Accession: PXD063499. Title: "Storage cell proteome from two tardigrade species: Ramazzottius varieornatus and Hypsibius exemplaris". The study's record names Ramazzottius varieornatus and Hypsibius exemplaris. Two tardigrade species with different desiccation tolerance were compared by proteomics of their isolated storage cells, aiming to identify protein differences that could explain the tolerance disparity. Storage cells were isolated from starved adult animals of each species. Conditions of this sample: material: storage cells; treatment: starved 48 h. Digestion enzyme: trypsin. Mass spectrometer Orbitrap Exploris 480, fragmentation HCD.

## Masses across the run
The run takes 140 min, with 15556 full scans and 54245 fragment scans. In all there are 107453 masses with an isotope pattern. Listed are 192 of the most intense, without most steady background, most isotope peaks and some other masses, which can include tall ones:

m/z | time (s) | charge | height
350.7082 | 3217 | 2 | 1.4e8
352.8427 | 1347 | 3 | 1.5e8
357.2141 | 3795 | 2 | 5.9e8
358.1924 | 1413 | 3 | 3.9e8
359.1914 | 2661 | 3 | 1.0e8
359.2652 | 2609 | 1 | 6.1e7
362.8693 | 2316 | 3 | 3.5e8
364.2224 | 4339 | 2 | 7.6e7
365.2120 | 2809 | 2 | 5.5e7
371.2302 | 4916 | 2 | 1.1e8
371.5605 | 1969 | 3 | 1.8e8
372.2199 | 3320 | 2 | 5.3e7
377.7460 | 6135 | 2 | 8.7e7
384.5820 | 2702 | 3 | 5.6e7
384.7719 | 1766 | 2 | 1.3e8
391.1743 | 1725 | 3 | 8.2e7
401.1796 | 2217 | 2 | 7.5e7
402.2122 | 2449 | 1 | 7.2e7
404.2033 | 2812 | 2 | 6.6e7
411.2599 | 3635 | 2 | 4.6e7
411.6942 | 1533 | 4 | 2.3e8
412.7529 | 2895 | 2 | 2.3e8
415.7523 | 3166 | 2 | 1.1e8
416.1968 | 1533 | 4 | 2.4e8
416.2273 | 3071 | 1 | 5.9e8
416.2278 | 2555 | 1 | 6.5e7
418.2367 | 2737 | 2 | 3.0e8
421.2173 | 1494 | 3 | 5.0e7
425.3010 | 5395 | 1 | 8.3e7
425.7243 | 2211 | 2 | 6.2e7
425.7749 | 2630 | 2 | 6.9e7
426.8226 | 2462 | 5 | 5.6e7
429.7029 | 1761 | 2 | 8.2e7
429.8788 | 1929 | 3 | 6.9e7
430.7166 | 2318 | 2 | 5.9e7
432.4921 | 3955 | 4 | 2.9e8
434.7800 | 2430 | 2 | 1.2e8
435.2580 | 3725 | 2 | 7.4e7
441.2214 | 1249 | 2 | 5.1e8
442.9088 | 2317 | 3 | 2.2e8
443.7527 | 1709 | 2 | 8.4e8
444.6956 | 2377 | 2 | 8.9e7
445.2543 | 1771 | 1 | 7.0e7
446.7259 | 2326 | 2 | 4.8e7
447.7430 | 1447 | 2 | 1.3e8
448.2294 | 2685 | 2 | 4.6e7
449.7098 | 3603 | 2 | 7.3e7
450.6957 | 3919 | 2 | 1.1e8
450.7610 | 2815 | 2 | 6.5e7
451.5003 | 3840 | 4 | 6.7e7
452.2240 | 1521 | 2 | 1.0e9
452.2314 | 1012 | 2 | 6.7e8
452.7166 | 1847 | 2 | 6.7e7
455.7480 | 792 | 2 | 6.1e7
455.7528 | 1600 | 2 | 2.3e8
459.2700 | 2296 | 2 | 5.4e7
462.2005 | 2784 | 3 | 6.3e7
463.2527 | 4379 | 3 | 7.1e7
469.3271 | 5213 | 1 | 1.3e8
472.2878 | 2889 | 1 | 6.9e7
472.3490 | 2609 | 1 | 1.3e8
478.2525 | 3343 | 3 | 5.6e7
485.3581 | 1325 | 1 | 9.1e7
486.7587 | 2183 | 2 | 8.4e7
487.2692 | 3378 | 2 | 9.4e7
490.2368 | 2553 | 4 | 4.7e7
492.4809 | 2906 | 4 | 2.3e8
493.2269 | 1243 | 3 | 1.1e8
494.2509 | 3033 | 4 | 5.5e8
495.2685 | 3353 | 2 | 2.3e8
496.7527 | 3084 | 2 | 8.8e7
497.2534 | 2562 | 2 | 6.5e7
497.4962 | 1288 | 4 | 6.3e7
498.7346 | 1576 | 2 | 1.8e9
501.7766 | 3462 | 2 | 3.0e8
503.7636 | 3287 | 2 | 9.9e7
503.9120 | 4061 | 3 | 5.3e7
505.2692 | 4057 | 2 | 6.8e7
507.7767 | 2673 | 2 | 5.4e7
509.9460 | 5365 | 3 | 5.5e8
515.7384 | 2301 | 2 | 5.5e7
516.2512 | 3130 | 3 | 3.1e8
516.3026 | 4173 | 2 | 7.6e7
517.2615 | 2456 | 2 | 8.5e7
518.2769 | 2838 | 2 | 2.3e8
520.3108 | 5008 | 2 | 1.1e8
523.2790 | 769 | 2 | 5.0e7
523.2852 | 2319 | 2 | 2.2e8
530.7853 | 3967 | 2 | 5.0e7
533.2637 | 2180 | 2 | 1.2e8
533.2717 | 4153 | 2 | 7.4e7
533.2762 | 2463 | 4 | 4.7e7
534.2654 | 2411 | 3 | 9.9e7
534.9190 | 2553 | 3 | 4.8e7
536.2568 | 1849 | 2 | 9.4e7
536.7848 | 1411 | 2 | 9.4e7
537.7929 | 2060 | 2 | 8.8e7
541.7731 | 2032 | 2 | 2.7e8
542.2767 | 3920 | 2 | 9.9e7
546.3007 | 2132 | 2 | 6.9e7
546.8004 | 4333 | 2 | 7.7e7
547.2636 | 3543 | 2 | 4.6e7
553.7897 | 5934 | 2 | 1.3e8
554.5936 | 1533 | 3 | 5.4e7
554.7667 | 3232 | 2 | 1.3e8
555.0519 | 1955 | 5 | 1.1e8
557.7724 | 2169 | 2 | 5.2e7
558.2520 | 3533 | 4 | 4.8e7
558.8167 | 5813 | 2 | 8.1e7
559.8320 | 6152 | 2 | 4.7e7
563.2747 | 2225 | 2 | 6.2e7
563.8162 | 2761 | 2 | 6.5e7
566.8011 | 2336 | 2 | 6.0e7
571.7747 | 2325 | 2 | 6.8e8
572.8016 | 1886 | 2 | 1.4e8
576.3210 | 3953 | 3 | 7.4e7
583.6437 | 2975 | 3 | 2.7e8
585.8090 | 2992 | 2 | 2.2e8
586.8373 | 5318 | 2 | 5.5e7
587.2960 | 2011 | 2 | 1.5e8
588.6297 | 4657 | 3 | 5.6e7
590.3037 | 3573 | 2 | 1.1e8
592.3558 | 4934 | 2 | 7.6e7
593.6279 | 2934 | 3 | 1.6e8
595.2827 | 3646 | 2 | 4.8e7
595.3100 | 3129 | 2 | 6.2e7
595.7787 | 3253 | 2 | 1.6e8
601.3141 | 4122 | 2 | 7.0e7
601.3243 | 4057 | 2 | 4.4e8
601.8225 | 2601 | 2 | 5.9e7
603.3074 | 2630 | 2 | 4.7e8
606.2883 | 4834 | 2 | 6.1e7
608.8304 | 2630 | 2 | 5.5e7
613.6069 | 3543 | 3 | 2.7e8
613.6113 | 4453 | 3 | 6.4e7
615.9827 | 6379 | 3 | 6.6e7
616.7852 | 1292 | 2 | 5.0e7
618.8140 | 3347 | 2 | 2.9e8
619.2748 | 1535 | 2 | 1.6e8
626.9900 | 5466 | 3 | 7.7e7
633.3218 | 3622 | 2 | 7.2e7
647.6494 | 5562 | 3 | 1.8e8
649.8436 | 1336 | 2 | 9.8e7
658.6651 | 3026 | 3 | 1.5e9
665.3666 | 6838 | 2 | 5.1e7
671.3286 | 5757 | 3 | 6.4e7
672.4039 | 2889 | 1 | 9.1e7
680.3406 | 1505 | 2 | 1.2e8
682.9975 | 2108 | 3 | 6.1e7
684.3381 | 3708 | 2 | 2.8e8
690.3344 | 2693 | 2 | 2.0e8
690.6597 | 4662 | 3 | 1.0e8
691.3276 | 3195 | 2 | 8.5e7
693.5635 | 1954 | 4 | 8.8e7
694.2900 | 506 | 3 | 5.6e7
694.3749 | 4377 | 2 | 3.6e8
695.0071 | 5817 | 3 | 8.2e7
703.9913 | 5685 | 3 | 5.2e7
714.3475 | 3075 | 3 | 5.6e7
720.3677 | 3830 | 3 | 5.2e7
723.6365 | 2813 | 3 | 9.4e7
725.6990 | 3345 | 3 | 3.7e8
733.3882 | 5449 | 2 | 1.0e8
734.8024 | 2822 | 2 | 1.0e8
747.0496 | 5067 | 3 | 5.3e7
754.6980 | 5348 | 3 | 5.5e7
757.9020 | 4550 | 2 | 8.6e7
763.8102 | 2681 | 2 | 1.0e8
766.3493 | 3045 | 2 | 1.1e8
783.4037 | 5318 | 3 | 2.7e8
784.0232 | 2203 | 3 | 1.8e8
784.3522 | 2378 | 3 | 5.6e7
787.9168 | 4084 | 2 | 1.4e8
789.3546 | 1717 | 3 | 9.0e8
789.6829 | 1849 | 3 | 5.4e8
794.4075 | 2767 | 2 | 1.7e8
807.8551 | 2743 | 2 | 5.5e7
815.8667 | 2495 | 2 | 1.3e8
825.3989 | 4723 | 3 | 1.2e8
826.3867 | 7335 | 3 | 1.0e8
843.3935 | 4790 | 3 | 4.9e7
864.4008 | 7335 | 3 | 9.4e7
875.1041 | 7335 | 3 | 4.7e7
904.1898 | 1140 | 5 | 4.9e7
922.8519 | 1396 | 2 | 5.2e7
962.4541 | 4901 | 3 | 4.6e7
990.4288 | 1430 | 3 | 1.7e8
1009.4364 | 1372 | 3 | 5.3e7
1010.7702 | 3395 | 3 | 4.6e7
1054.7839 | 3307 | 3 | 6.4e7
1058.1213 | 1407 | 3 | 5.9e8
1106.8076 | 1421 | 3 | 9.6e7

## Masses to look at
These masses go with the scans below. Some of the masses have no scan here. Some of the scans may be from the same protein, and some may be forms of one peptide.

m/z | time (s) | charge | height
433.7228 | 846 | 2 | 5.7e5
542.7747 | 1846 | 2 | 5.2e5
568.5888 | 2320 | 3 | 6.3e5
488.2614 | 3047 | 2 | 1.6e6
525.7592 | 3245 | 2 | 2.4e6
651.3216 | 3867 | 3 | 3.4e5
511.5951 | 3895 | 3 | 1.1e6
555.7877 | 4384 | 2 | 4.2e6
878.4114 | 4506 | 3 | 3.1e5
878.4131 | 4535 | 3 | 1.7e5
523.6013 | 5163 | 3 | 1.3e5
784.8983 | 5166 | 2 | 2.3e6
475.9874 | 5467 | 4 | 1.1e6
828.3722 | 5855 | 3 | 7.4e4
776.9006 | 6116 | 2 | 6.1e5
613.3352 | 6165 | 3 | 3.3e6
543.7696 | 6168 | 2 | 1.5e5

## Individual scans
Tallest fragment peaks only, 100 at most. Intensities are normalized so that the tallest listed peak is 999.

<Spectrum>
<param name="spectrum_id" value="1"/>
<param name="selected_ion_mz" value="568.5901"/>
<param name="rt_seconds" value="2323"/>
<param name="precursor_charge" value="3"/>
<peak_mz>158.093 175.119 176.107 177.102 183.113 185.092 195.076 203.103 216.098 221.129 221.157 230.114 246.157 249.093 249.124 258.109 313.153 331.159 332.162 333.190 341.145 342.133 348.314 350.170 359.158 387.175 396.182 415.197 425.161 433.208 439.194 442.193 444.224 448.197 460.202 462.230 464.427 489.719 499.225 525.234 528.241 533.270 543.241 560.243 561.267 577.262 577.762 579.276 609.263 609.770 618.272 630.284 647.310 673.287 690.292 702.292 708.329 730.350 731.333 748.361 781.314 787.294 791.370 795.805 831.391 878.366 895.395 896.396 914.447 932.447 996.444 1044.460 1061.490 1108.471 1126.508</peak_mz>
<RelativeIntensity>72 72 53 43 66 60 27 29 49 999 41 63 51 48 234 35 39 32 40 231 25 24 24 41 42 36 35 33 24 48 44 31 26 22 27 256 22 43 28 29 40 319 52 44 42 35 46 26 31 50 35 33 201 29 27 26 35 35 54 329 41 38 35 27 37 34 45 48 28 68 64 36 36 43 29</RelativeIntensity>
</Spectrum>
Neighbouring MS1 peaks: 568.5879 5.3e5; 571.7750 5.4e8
First choice: TFTTQETM[+15.9949]TNAESAR 99%
Peak annotations: 175.119 = y1+, 246.157 = y2+, 333.190 = y3+, 462.230 = y4+, 533.270 = y5+, 647.310 = y6+, 748.361 = y7+, 895.395 = y8+, 448.197 = y8++, 996.444 = y9+, 249.124 = b2+, 350.170 = b3+, 579.276 = b5+, 708.329 = b6+, 158.093 = y1-NH3+, 444.224 = y4-H2O+, 630.284 = y6-NH3+, 730.350 = y7-H2O+, 731.333 = y7-NH3+, 831.391 = y8-CH4SO+, 878.366 = y8-NH3+, 439.194 = y8-H2O++, 932.447 = y9-CH4SO+, 489.719 = y9-H2O++, 1061.490 = y10-CH4SO+, 1108.471 = y10-NH3+, 618.272 = y11-H2O++, 332.162 = b3-H2O+, 433.208 = b4-H2O+, 561.267 = b5-H2O+, 791.370 = b7-H2O+, 221.129 = a2+, 185.092 = internal TT-H2O, 203.103 = internal TT, 216.098 = internal TN, 230.114 = internal TQ, 249.093 = internal TM[+15.9949], 258.109 = internal QE, 313.153 = internal TTQ-H2O, 331.159 = internal TTQ, 341.145 = internal TQE-H2O, 359.158 = internal TQE, 460.202 = internal TTQE, 896.396 = y8+ 13C

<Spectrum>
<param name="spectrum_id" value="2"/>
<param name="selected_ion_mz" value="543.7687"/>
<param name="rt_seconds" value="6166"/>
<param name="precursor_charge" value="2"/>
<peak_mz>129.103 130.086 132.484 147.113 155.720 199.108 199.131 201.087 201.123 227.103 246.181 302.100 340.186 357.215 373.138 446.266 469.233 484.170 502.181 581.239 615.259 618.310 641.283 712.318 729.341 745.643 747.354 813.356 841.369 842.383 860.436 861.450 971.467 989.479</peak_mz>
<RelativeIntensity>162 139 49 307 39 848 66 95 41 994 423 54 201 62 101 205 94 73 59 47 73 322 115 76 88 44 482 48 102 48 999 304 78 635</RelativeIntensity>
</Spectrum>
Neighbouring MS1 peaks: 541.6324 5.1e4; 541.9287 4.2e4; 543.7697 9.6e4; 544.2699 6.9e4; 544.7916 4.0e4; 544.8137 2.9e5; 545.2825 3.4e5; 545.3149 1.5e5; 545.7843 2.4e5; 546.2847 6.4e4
First choice: PELEGDAEVK 99%
Peak annotations: 147.113 = y1+, 246.181 = y2+, 446.266 = y4+, 618.310 = y6+, 747.354 = y7+, 860.436 = y8+, 989.479 = y9+, 227.103 = b2+, 340.186 = b3+, 469.233 = b4+, 641.283 = b6+, 712.318 = b7+, 841.369 = b8+, 129.103 = y1-H2O+, 130.086 = y1-NH3+, 357.215 = y3-H2O+, 729.341 = y7-H2O+, 971.467 = y9-H2O+, 199.108 = a2+, 201.087 = internal AE, 302.100 = internal EGD, 373.138 = internal EGDA

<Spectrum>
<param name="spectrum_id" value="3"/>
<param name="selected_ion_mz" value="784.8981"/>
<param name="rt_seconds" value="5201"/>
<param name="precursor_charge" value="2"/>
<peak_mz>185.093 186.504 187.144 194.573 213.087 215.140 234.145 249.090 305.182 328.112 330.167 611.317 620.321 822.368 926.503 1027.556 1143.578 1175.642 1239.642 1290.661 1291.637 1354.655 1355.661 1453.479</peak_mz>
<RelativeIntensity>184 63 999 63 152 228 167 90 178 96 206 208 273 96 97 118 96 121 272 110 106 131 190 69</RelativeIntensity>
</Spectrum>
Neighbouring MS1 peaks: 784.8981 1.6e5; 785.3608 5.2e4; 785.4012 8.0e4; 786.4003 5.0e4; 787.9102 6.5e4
First choice: TIDPDTTM[+15.9949]FLIASK 90%
Peak annotations: 234.145 = y2+, 305.182 = y3+, 926.503 = y8+, 1027.556 = y9+, 1239.642 = y11+, 620.321 = y11++, 1354.655 = y12+, 215.140 = b2+, 330.167 = b3+, 611.317 = y11-H2O++, 1290.661 = y12-CH4SO+, 187.144 = a2+, 185.093 = internal DP-CO, 213.087 = internal DP, 249.090 = internal TM[+15.9949], 328.112 = internal DPD, 1355.661 = y12+ 13C

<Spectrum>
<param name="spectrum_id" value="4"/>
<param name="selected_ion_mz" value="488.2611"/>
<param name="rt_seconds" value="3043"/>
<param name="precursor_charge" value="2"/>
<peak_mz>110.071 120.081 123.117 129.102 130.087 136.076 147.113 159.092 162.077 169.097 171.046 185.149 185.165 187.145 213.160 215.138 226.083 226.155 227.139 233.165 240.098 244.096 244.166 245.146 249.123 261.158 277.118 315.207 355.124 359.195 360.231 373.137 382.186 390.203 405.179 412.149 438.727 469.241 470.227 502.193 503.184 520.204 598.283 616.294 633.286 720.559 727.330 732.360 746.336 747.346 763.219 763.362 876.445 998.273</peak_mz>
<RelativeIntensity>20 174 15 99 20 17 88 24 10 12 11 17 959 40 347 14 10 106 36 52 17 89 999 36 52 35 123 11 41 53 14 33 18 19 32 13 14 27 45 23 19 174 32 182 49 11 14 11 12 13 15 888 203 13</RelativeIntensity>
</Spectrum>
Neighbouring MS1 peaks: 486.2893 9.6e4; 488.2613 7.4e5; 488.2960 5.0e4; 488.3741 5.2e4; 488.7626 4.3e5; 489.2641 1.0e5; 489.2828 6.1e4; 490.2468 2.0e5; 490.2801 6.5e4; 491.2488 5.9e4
First choice: VLFEQDPK 99%
Peak annotations: 147.113 = y1+, 244.166 = y2+, 359.195 = y3+, 616.294 = y5+, 763.362 = y6+, 382.186 = y6++, 876.445 = y7+, 438.727 = y7++, 213.160 = b2+, 360.231 = b3+, 732.360 = b6+, 129.102 = y1-H2O+, 130.087 = y1-NH3+, 226.155 = y2-H2O+, 227.139 = y2-NH3+, 469.241 = y4-H2O+, 470.227 = y4-NH3+, 598.283 = y5-H2O+, 746.336 = y6-NH3+, 185.165 = a2+, 233.165 = internal LF-CO, 249.123 = internal FE-CO, 261.158 = internal LF, 277.118 = internal FE, 355.124 = internal EQD-H2O, 373.137 = internal EQD, 390.203 = internal LFE, 405.179 = internal FEQ, 520.204 = internal FEQD, 120.081 = imm(F)

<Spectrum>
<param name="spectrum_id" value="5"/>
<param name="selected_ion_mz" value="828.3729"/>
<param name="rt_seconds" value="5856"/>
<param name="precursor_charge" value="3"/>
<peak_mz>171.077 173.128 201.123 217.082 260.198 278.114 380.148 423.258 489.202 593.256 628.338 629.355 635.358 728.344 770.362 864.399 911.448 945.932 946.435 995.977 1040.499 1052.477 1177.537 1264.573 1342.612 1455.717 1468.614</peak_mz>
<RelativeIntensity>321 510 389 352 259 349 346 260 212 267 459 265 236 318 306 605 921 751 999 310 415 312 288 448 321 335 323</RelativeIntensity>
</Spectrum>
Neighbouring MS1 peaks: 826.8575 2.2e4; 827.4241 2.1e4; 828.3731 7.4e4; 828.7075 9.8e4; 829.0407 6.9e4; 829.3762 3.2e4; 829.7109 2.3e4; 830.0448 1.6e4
First choice: TDYNVYSTFQSHEPEFDYLK 99%
Peak annotations: 260.198 = y2+, 423.258 = y3+, 911.448 = y7+, 1040.499 = y8+, 1177.537 = y9+, 1264.573 = y10+, 770.362 = y12++, 864.399 = y14++, 945.932 = y15++, 1052.477 = y17++, 217.082 = b2+, 380.148 = b3+, 593.256 = b5+, 278.114 = internal YN, 489.202 = internal PEFD, 946.435 = y15++ 13C

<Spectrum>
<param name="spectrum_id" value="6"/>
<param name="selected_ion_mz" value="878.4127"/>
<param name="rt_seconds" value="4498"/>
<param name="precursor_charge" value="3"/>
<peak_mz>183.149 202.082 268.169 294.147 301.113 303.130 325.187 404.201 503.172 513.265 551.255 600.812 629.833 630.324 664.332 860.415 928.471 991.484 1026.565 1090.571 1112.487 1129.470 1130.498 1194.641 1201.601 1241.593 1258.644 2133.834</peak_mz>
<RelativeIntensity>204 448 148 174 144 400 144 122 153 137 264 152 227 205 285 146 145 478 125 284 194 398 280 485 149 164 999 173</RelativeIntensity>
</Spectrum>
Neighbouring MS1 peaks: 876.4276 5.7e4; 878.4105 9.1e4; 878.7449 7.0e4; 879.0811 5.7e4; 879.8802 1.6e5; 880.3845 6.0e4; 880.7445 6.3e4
First choice: SNTPINSDGQDVM[+15.9949]PAVNNVLEQM[+15.9949]K 90%
Peak annotations: 294.147 = y2+, 551.255 = y4+, 664.332 = y5+, 991.484 = y8+, 1090.571 = y9+, 1258.644 = y11+, 629.833 = y11++, 202.082 = b2+, 303.130 = b3+, 513.265 = b5+, 1129.470 = b11+, 860.415 = y7-NH3+, 1194.641 = y11-CH4SO+, 301.113 = internal DGQ, 325.187 = internal PIN

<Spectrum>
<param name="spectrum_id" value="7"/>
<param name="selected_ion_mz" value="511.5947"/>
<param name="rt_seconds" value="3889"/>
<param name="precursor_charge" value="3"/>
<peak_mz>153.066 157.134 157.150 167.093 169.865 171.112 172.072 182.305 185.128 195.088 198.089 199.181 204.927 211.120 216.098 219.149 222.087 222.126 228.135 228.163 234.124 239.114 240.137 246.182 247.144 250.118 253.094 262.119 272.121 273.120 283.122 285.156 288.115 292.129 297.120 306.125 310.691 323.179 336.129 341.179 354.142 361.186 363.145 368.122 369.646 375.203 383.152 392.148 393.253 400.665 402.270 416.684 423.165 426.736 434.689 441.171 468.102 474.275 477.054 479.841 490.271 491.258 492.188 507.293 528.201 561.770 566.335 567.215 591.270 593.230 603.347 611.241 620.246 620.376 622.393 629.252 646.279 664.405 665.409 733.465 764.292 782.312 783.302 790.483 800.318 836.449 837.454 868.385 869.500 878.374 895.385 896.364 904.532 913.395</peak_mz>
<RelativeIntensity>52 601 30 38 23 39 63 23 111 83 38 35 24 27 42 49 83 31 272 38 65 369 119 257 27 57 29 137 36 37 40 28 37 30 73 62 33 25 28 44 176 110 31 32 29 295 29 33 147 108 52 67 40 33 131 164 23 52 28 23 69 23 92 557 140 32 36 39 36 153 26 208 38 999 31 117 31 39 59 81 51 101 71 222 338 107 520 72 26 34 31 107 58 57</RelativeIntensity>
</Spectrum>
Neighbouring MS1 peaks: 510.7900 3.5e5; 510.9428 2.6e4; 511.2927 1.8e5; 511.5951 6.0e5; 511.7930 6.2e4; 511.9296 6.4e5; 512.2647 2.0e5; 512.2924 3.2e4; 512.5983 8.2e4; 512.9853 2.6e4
First choice: THDSSTNGLINFVK 99%
Peak annotations: 246.182 = y2+, 393.253 = y3+, 507.293 = y4+, 620.376 = y5+, 310.691 = y5++, 733.465 = y6+, 790.483 = y7+, 904.532 = y8+, 239.114 = b2+, 354.142 = b3+, 441.171 = b4+, 528.201 = b5+, 629.252 = b6+, 800.318 = b8+, 400.665 = b8++, 913.395 = b9+, 490.271 = y4-NH3+, 603.347 = y5-NH3+, 336.129 = b3-H2O+, 423.165 = b4-H2O+, 611.241 = b6-H2O+, 306.125 = b6-H2O++, 363.145 = b7-H2O++, 782.312 = b8-H2O+, 783.302 = b8-NH3+, 392.148 = b8-NH3++, 895.385 = b9-H2O+, 896.364 = b9-NH3+, 561.770 = b11-H2O++, 211.120 = a2+, 171.112 = internal GL, 172.072 = internal NG, 198.089 = internal TN-H2O, 216.098 = internal TN, 219.149 = internal FV-CO, 228.135 = internal IN, 234.124 = internal NF-CO, 247.144 = internal FV, 253.094 = internal HD, 262.119 = internal NF, 273.120 = internal TNG, 285.156 = internal NGL, 361.186 = internal NFV, 375.203 = internal INF, 474.275 = internal INFV

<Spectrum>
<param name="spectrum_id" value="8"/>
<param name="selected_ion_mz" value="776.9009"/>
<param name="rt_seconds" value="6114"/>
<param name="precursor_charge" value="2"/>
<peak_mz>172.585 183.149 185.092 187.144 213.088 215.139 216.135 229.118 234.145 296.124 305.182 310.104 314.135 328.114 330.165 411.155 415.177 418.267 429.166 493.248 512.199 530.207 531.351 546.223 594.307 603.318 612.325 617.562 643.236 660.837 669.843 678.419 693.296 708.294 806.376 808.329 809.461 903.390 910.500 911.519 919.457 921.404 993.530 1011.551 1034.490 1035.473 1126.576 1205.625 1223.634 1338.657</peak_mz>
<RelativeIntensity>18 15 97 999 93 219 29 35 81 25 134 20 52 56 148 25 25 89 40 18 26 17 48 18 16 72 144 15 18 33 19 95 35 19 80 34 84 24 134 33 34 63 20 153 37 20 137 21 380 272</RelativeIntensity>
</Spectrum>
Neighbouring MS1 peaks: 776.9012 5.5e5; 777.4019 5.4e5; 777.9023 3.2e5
Compared with scan 3, the neutral mass is about 15.99 Da lighter. Shared peaks include scan 3's b2+, b3+, y2+ and y3+. Moved by the same mass, divided by the ion's charge: scan 3's y8+ to 910.500, y9+ to 1011.551, y11+ to 1223.634, y11++ to 612.325, y12+ to 1338.657.
First choice: TIDPDTTMFLIASK 99%
Peak annotations: 234.145 = y2+, 305.182 = y3+, 418.267 = y4+, 531.351 = y5+, 678.419 = y6+, 809.461 = y7+, 910.500 = y8+, 1011.551 = y9+, 1126.576 = y10+, 1223.634 = y11+, 612.325 = y11++, 1338.657 = y12+, 669.843 = y12++, 215.139 = b2+, 330.165 = b3+, 216.135 = y2-H2O+, 993.530 = y9-H2O+, 1205.625 = y11-H2O+, 603.318 = y11-H2O++, 660.837 = y12-H2O++, 187.144 = a2+, 185.092 = internal DP-CO, 213.088 = internal DP, 229.118 = internal ID, 296.124 = internal PDT-H2O, 314.135 = internal PDT, 328.114 = internal DPD, 493.248 = internal TMFL, 546.223 = internal PDTTM, 693.296 = internal PDTTMF

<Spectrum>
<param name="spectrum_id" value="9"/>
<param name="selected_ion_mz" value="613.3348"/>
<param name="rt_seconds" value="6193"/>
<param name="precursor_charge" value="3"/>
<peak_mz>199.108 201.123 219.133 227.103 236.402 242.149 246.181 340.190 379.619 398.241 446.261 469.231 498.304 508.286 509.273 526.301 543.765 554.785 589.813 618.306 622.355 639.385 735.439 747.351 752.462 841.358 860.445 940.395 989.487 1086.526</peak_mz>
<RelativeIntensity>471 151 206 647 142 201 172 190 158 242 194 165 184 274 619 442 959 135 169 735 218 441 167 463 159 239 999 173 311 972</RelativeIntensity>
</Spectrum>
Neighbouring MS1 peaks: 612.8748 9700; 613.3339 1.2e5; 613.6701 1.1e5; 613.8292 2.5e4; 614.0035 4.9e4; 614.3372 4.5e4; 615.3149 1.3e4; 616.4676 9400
Compared with scan 2, the neutral mass is about 751.46 Da heavier. The peaks in common include scan 2's y2+, y4+, y6+, y7+, y8+ and y9+.
First choice: QLANVILPELEGDAEVK 99%
Peak annotations: 246.181 = y2+, 446.261 = y4+, 618.306 = y6+, 747.351 = y7+, 860.445 = y8+, 989.487 = y9+, 1086.526 = y10+, 543.765 = y10++, 242.149 = b2+, 526.301 = b5+, 639.385 = b6+, 752.462 = b7+, 508.286 = b5-H2O+, 509.273 = b5-NH3+, 622.355 = b6-NH3+, 735.439 = b7-NH3+, 498.304 = a5+, 199.108 = internal PE-CO, 227.103 = internal PE, 398.241 = internal LANV, 469.231 = internal PELE

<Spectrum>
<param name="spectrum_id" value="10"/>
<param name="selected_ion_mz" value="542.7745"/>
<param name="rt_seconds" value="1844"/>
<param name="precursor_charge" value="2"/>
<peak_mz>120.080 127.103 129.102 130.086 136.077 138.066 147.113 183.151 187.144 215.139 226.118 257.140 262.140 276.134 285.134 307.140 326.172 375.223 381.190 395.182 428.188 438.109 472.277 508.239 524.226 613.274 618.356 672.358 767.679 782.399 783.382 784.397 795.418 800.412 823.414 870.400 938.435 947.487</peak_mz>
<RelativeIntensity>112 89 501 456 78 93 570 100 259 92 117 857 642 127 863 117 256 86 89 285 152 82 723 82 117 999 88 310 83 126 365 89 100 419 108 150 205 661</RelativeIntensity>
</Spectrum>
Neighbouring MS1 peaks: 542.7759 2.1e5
First choice: HFQEAPLDK 99%
Peak annotations: 147.113 = y1+, 262.140 = y2+, 375.223 = y3+, 472.277 = y4+, 672.358 = y6+, 800.412 = y7+, 947.487 = y8+, 285.134 = b2+, 613.274 = b5+, 307.140 = b5++, 823.414 = b7+, 938.435 = b8+, 129.102 = y1-H2O+, 130.086 = y1-NH3+, 782.399 = y7-H2O+, 783.382 = y7-NH3+, 395.182 = b3-H2O+, 524.226 = b4-H2O+, 257.140 = a2+, 795.418 = a7+, 276.134 = internal FQ, 326.172 = internal PLD, 120.080 = imm(F)

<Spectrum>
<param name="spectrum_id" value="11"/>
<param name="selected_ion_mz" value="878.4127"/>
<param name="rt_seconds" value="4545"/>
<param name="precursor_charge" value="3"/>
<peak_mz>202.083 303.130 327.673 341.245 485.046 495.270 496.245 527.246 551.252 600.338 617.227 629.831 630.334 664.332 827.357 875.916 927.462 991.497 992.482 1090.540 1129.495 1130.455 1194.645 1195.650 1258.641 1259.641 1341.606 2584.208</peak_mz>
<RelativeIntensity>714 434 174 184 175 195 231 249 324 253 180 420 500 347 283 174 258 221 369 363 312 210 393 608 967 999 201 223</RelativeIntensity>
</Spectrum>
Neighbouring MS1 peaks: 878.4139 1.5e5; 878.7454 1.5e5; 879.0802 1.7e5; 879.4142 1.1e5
The same precursor as scan 6. Shared peaks include that scan's b2+, b3+, b11+, y4+, y5+, y8+, y11+ and y11++.
First choice: SNTPINSDGQDVM[+15.9949]PAVNNVLEQM[+15.9949]K 90%
Peak annotations: 551.252 = y4+, 664.332 = y5+, 991.497 = y8+, 496.245 = y8++, 1090.540 = y9+, 1258.641 = y11+, 629.831 = y11++, 202.083 = b2+, 303.130 = b3+, 1129.495 = b11+, 600.338 = y5-CH4SO+, 1194.645 = y11-CH4SO+, 527.246 = internal PINSD, 630.334 = y11++ 13C, 1259.641 = y11+ 13C

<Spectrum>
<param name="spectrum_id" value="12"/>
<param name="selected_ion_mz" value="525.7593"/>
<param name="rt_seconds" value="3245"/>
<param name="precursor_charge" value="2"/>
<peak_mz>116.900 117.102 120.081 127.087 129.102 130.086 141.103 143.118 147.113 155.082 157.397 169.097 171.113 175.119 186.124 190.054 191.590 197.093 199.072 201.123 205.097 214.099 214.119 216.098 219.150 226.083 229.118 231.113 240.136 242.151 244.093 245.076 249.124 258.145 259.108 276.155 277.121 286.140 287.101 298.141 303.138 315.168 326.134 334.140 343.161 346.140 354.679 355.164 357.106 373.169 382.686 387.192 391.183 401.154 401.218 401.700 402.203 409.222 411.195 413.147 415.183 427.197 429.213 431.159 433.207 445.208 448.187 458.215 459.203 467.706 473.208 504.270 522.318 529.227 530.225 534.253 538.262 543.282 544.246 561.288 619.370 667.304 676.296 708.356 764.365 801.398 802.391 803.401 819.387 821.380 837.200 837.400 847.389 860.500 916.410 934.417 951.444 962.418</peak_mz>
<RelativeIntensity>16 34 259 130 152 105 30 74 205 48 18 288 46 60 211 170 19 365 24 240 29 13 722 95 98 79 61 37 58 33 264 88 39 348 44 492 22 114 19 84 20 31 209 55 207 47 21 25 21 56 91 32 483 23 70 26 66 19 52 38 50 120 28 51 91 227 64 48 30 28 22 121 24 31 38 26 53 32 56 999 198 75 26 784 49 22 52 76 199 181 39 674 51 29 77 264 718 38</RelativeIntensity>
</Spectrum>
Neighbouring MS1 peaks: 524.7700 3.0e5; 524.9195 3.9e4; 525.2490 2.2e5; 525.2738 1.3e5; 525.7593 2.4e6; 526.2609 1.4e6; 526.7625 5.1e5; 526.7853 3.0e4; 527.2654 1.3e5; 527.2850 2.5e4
First choice: VNEFGIDEK 99%
Peak annotations: 147.113 = y1+, 276.155 = y2+, 391.183 = y3+, 504.270 = y4+, 561.288 = y5+, 708.356 = y6+, 354.679 = y6++, 837.400 = y7+, 951.444 = y8+, 214.119 = b2+, 343.161 = b3+, 129.102 = y1-H2O+, 130.086 = y1-NH3+, 258.145 = y2-H2O+, 373.169 = y3-H2O+, 543.282 = y5-H2O+, 819.387 = y7-H2O+, 934.417 = y8-NH3+, 467.706 = y8-NH3++, 197.093 = b2-NH3+, 326.134 = b3-NH3+, 473.208 = b4-NH3+, 530.225 = b5-NH3+, 186.124 = a2+, 315.168 = a3+, 143.118 = internal GI-CO, 171.113 = internal GI, 201.123 = internal ID-CO, 205.097 = internal FG, 216.098 = internal NE-CO, 226.083 = internal NE-H2O, 229.118 = internal ID, 244.093 = internal NE, 245.076 = internal DE, 249.124 = internal EF-CO, 259.108 = internal EF-H2O, 277.121 = internal EF, 286.140 = internal GID, 334.140 = internal EFG, 415.183 = internal GIDE, 433.207 = internal FGID, 120.081 = imm(F)

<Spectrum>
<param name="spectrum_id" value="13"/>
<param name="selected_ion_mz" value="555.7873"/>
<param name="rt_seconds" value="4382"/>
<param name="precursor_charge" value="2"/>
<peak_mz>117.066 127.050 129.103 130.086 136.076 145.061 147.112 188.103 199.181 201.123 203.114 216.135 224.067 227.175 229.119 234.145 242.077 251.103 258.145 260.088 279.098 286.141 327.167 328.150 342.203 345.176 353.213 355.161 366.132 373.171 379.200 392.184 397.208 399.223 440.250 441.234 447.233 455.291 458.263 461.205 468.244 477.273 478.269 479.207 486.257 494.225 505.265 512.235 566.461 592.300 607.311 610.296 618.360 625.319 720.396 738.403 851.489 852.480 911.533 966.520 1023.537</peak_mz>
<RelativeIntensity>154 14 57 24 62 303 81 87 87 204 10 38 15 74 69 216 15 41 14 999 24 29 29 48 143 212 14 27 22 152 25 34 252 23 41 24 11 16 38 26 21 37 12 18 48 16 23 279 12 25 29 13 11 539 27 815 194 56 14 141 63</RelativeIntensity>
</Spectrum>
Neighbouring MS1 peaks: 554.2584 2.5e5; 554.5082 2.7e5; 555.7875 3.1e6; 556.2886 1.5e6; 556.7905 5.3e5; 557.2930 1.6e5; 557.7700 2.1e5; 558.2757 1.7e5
First choice: SGDILLDYSK 99%
Peak annotations: 147.112 = y1+, 234.145 = y2+, 397.208 = y3+, 512.235 = y4+, 625.319 = y5+, 738.403 = y6+, 851.489 = y7+, 966.520 = y8+, 1023.537 = y9+, 145.061 = b2+, 260.088 = b3+, 373.171 = b4+, 486.257 = b5+, 129.103 = y1-H2O+, 130.086 = y1-NH3+, 216.135 = y2-H2O+, 379.200 = y3-H2O+, 494.225 = y4-H2O+, 607.311 = y5-H2O+, 720.396 = y6-H2O+, 127.050 = b2-H2O+, 242.077 = b3-H2O+, 355.161 = b4-H2O+, 468.244 = b5-H2O+, 117.066 = a2+, 345.176 = a4+, 458.263 = a5+, 199.181 = internal IL-CO, 201.123 = internal DI-CO, 227.175 = internal IL, 229.119 = internal DI, 251.103 = internal YS, 279.098 = internal DY, 286.141 = internal GDI, 342.203 = internal DIL, 366.132 = internal DYS, 392.184 = internal LDY, 399.223 = internal GDIL, 505.265 = internal LLDY, 136.076 = imm(Y)

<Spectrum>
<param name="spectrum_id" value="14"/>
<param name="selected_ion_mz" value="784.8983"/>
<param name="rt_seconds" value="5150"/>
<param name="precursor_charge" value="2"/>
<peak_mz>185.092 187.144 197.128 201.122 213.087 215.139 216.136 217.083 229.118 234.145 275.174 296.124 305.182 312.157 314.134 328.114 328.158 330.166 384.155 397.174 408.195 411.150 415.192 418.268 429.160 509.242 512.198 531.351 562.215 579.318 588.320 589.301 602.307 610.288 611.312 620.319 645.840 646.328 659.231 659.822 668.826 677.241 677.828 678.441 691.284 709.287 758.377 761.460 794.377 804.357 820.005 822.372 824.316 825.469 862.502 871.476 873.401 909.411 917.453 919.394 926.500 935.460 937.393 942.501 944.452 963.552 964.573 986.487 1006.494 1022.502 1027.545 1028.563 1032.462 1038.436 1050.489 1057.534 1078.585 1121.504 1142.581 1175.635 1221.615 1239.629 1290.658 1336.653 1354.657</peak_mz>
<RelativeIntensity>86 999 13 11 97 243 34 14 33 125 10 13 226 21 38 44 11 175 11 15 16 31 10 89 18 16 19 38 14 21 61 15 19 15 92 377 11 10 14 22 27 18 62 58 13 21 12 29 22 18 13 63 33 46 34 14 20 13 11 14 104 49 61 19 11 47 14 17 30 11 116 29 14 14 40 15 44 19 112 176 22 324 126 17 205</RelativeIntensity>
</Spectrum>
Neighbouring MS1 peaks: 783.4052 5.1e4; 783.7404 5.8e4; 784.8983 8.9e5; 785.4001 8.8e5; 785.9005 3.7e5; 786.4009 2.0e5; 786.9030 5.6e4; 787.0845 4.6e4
Same precursor as scan 3. Shared peaks include that scan's b3+, y2+, y3+, y8+, y9+, y11+, y11++ and y12+.
First choice: TIDPDTTM[+15.9949]FLIASK 99%
Peak annotations: 234.145 = y2+, 305.182 = y3+, 418.268 = y4+, 531.351 = y5+, 926.500 = y8+, 1027.545 = y9+, 1142.581 = y10+, 1239.629 = y11+, 620.319 = y11++, 1354.657 = y12+, 677.828 = y12++, 215.139 = b2+, 330.166 = b3+, 216.136 = y2-H2O+, 761.460 = y7-CH4SO+, 862.502 = y8-CH4SO+, 963.552 = y9-CH4SO+, 1078.585 = y10-CH4SO+, 1175.635 = y11-CH4SO+, 1221.615 = y11-H2O+, 588.320 = y11-CH4SO++, 611.312 = y11-H2O++, 1290.658 = y12-CH4SO+, 1336.653 = y12-H2O+, 668.826 = y12-H2O++, 197.128 = b2-H2O+, 312.157 = b3-H2O+, 187.144 = a2+, 185.092 = internal DP-CO, 201.122 = internal ID-CO, 213.087 = internal DP, 217.083 = internal DT, 229.118 = internal ID, 296.124 = internal PDT-H2O, 314.134 = internal PDT, 328.114 = internal DPD, 408.195 = internal M[+15.9949]FL, 429.160 = internal DPDT, 509.242 = internal TM[+15.9949]FL, 562.215 = internal PDTTM[+15.9949], 709.287 = internal PDTTM[+15.9949]F

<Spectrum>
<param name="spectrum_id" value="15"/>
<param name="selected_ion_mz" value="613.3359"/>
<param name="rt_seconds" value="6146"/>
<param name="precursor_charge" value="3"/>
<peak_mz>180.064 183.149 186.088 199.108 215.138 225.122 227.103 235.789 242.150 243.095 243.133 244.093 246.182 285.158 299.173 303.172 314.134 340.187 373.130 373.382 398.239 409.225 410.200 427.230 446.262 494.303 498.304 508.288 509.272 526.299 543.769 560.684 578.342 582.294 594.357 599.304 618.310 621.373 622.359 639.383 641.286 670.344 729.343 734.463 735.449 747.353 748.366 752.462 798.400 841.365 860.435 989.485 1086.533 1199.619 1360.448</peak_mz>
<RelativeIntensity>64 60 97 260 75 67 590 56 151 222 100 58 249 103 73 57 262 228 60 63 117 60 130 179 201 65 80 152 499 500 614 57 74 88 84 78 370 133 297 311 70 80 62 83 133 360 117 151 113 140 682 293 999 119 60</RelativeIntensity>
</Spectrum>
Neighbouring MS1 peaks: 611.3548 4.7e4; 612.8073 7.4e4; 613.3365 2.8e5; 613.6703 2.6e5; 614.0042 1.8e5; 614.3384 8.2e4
The same precursor as scan 9. Recurring here: that scan's y2+, y4+, y6+, y7+, y8+, y9+, y10+ and y10++.
First choice: QLANVILPELEGDAEVK 99%
Peak annotations: 246.182 = y2+, 446.262 = y4+, 618.310 = y6+, 747.353 = y7+, 860.435 = y8+, 989.485 = y9+, 1086.533 = y10+, 543.769 = y10++, 1199.619 = y11+, 242.150 = b2+, 427.230 = b4+, 526.299 = b5+, 639.383 = b6+, 752.462 = b7+, 729.343 = y7-H2O+, 225.122 = b2-NH3+, 409.225 = b4-H2O+, 410.200 = b4-NH3+, 508.288 = b5-H2O+, 509.272 = b5-NH3+, 621.373 = b6-H2O+, 622.359 = b6-NH3+, 734.463 = b7-H2O+, 735.449 = b7-NH3+, 498.304 = a5+, 186.088 = internal AN, 199.108 = internal PE-CO, 215.138 = internal EL-CO, 227.103 = internal PE, 243.133 = internal EL, 244.093 = internal GDA, 285.158 = internal ANV, 299.173 = internal LAN, 340.187 = internal LPE, 398.239 = internal LANV

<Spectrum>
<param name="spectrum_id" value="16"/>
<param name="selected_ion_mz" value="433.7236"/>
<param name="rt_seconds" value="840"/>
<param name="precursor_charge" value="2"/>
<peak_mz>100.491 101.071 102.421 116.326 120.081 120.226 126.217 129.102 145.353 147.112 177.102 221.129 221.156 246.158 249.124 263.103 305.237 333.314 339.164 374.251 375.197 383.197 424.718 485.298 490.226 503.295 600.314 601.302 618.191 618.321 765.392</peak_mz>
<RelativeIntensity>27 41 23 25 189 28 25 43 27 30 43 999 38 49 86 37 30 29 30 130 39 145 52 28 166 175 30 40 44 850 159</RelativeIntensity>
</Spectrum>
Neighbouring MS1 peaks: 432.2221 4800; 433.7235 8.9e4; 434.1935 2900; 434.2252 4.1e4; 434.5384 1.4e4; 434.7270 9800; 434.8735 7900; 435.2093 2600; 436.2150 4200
First choice: TFDEARK 90%
Peak annotations: 147.112 = y1+, 374.251 = y3+, 503.295 = y4+, 618.321 = y5+, 765.392 = y6+, 383.197 = y6++, 249.124 = b2+, 129.102 = y1-H2O+, 600.314 = y5-H2O+, 221.129 = a2+, 424.718 = parent-H2O++, 263.103 = internal FD, 120.081 = imm(F)

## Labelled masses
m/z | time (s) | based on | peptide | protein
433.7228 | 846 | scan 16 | TFDEARK | Glucose-6-phosphate isomerase (A0A1D1VAG9)
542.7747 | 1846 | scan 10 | HFQEAPLDK | Glucose-6-phosphate isomerase (A0A1D1VAG9)
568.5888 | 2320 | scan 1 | TFTTQETM[+15.9949]TNAESAR | Glucose-6-phosphate isomerase (A0A1D1VAG9)
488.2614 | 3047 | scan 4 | VLFEQDPK | Glucose-6-phosphate isomerase (A0A1D1VAG9)
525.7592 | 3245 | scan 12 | VNEFGIDEK | Glucose-6-phosphate isomerase (A0A1D1VAG9)
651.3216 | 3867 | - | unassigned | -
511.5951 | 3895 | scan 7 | THDSSTNGLINFVK | Glucose-6-phosphate isomerase (A0A1D1VAG9)
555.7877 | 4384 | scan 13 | SGDILLDYSK | Glucose-6-phosphate isomerase (A0A1D1VAG9)
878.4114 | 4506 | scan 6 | SNTPINSDGQDVM[+15.9949]PAVNNVLEQM[+15.9949]K | Glucose-6-phosphate isomerase (A0A1D1VAG9)
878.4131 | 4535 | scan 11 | SNTPINSDGQDVM[+15.9949]PAVNNVLEQM[+15.9949]K | Glucose-6-phosphate isomerase (A0A1D1VAG9)
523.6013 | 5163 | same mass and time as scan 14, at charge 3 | TIDPDTTM[+15.9949]FLIASK | Glucose-6-phosphate isomerase (A0A1D1VAG9)
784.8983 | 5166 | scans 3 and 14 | TIDPDTTM[+15.9949]FLIASK | Glucose-6-phosphate isomerase (A0A1D1VAG9)
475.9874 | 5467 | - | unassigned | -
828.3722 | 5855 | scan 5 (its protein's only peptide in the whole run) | TDYNVYSTFQSHEPEFDYLK | Cytosolic purine 5'-nucleotidase (A0A1W0XEM3) (rests on one peptide)
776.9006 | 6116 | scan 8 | TIDPDTTMFLIASK | Glucose-6-phosphate isomerase (A0A1D1VAG9)
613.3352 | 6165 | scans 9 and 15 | QLANVILPELEGDAEVK | Glucose-6-phosphate isomerase (A0A1D1VAG9)
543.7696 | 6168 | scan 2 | PELEGDAEVK | Glucose-6-phosphate isomerase (A0A1D1VAG9)

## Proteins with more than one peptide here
- Scans 1, 2, 3, 4, 6, 7, 8, 9, 10, 11, 12, 13, 14, 15 and 16: 11 peptides of Glucose-6-phosphate isomerase (RvY_08128-1, A0A1D1VAG9). These scans cover residues 31-38, 52-61, 111-134, 201-229, 256-264, 309-317, 444-450 and 523-553 of its 571 residues.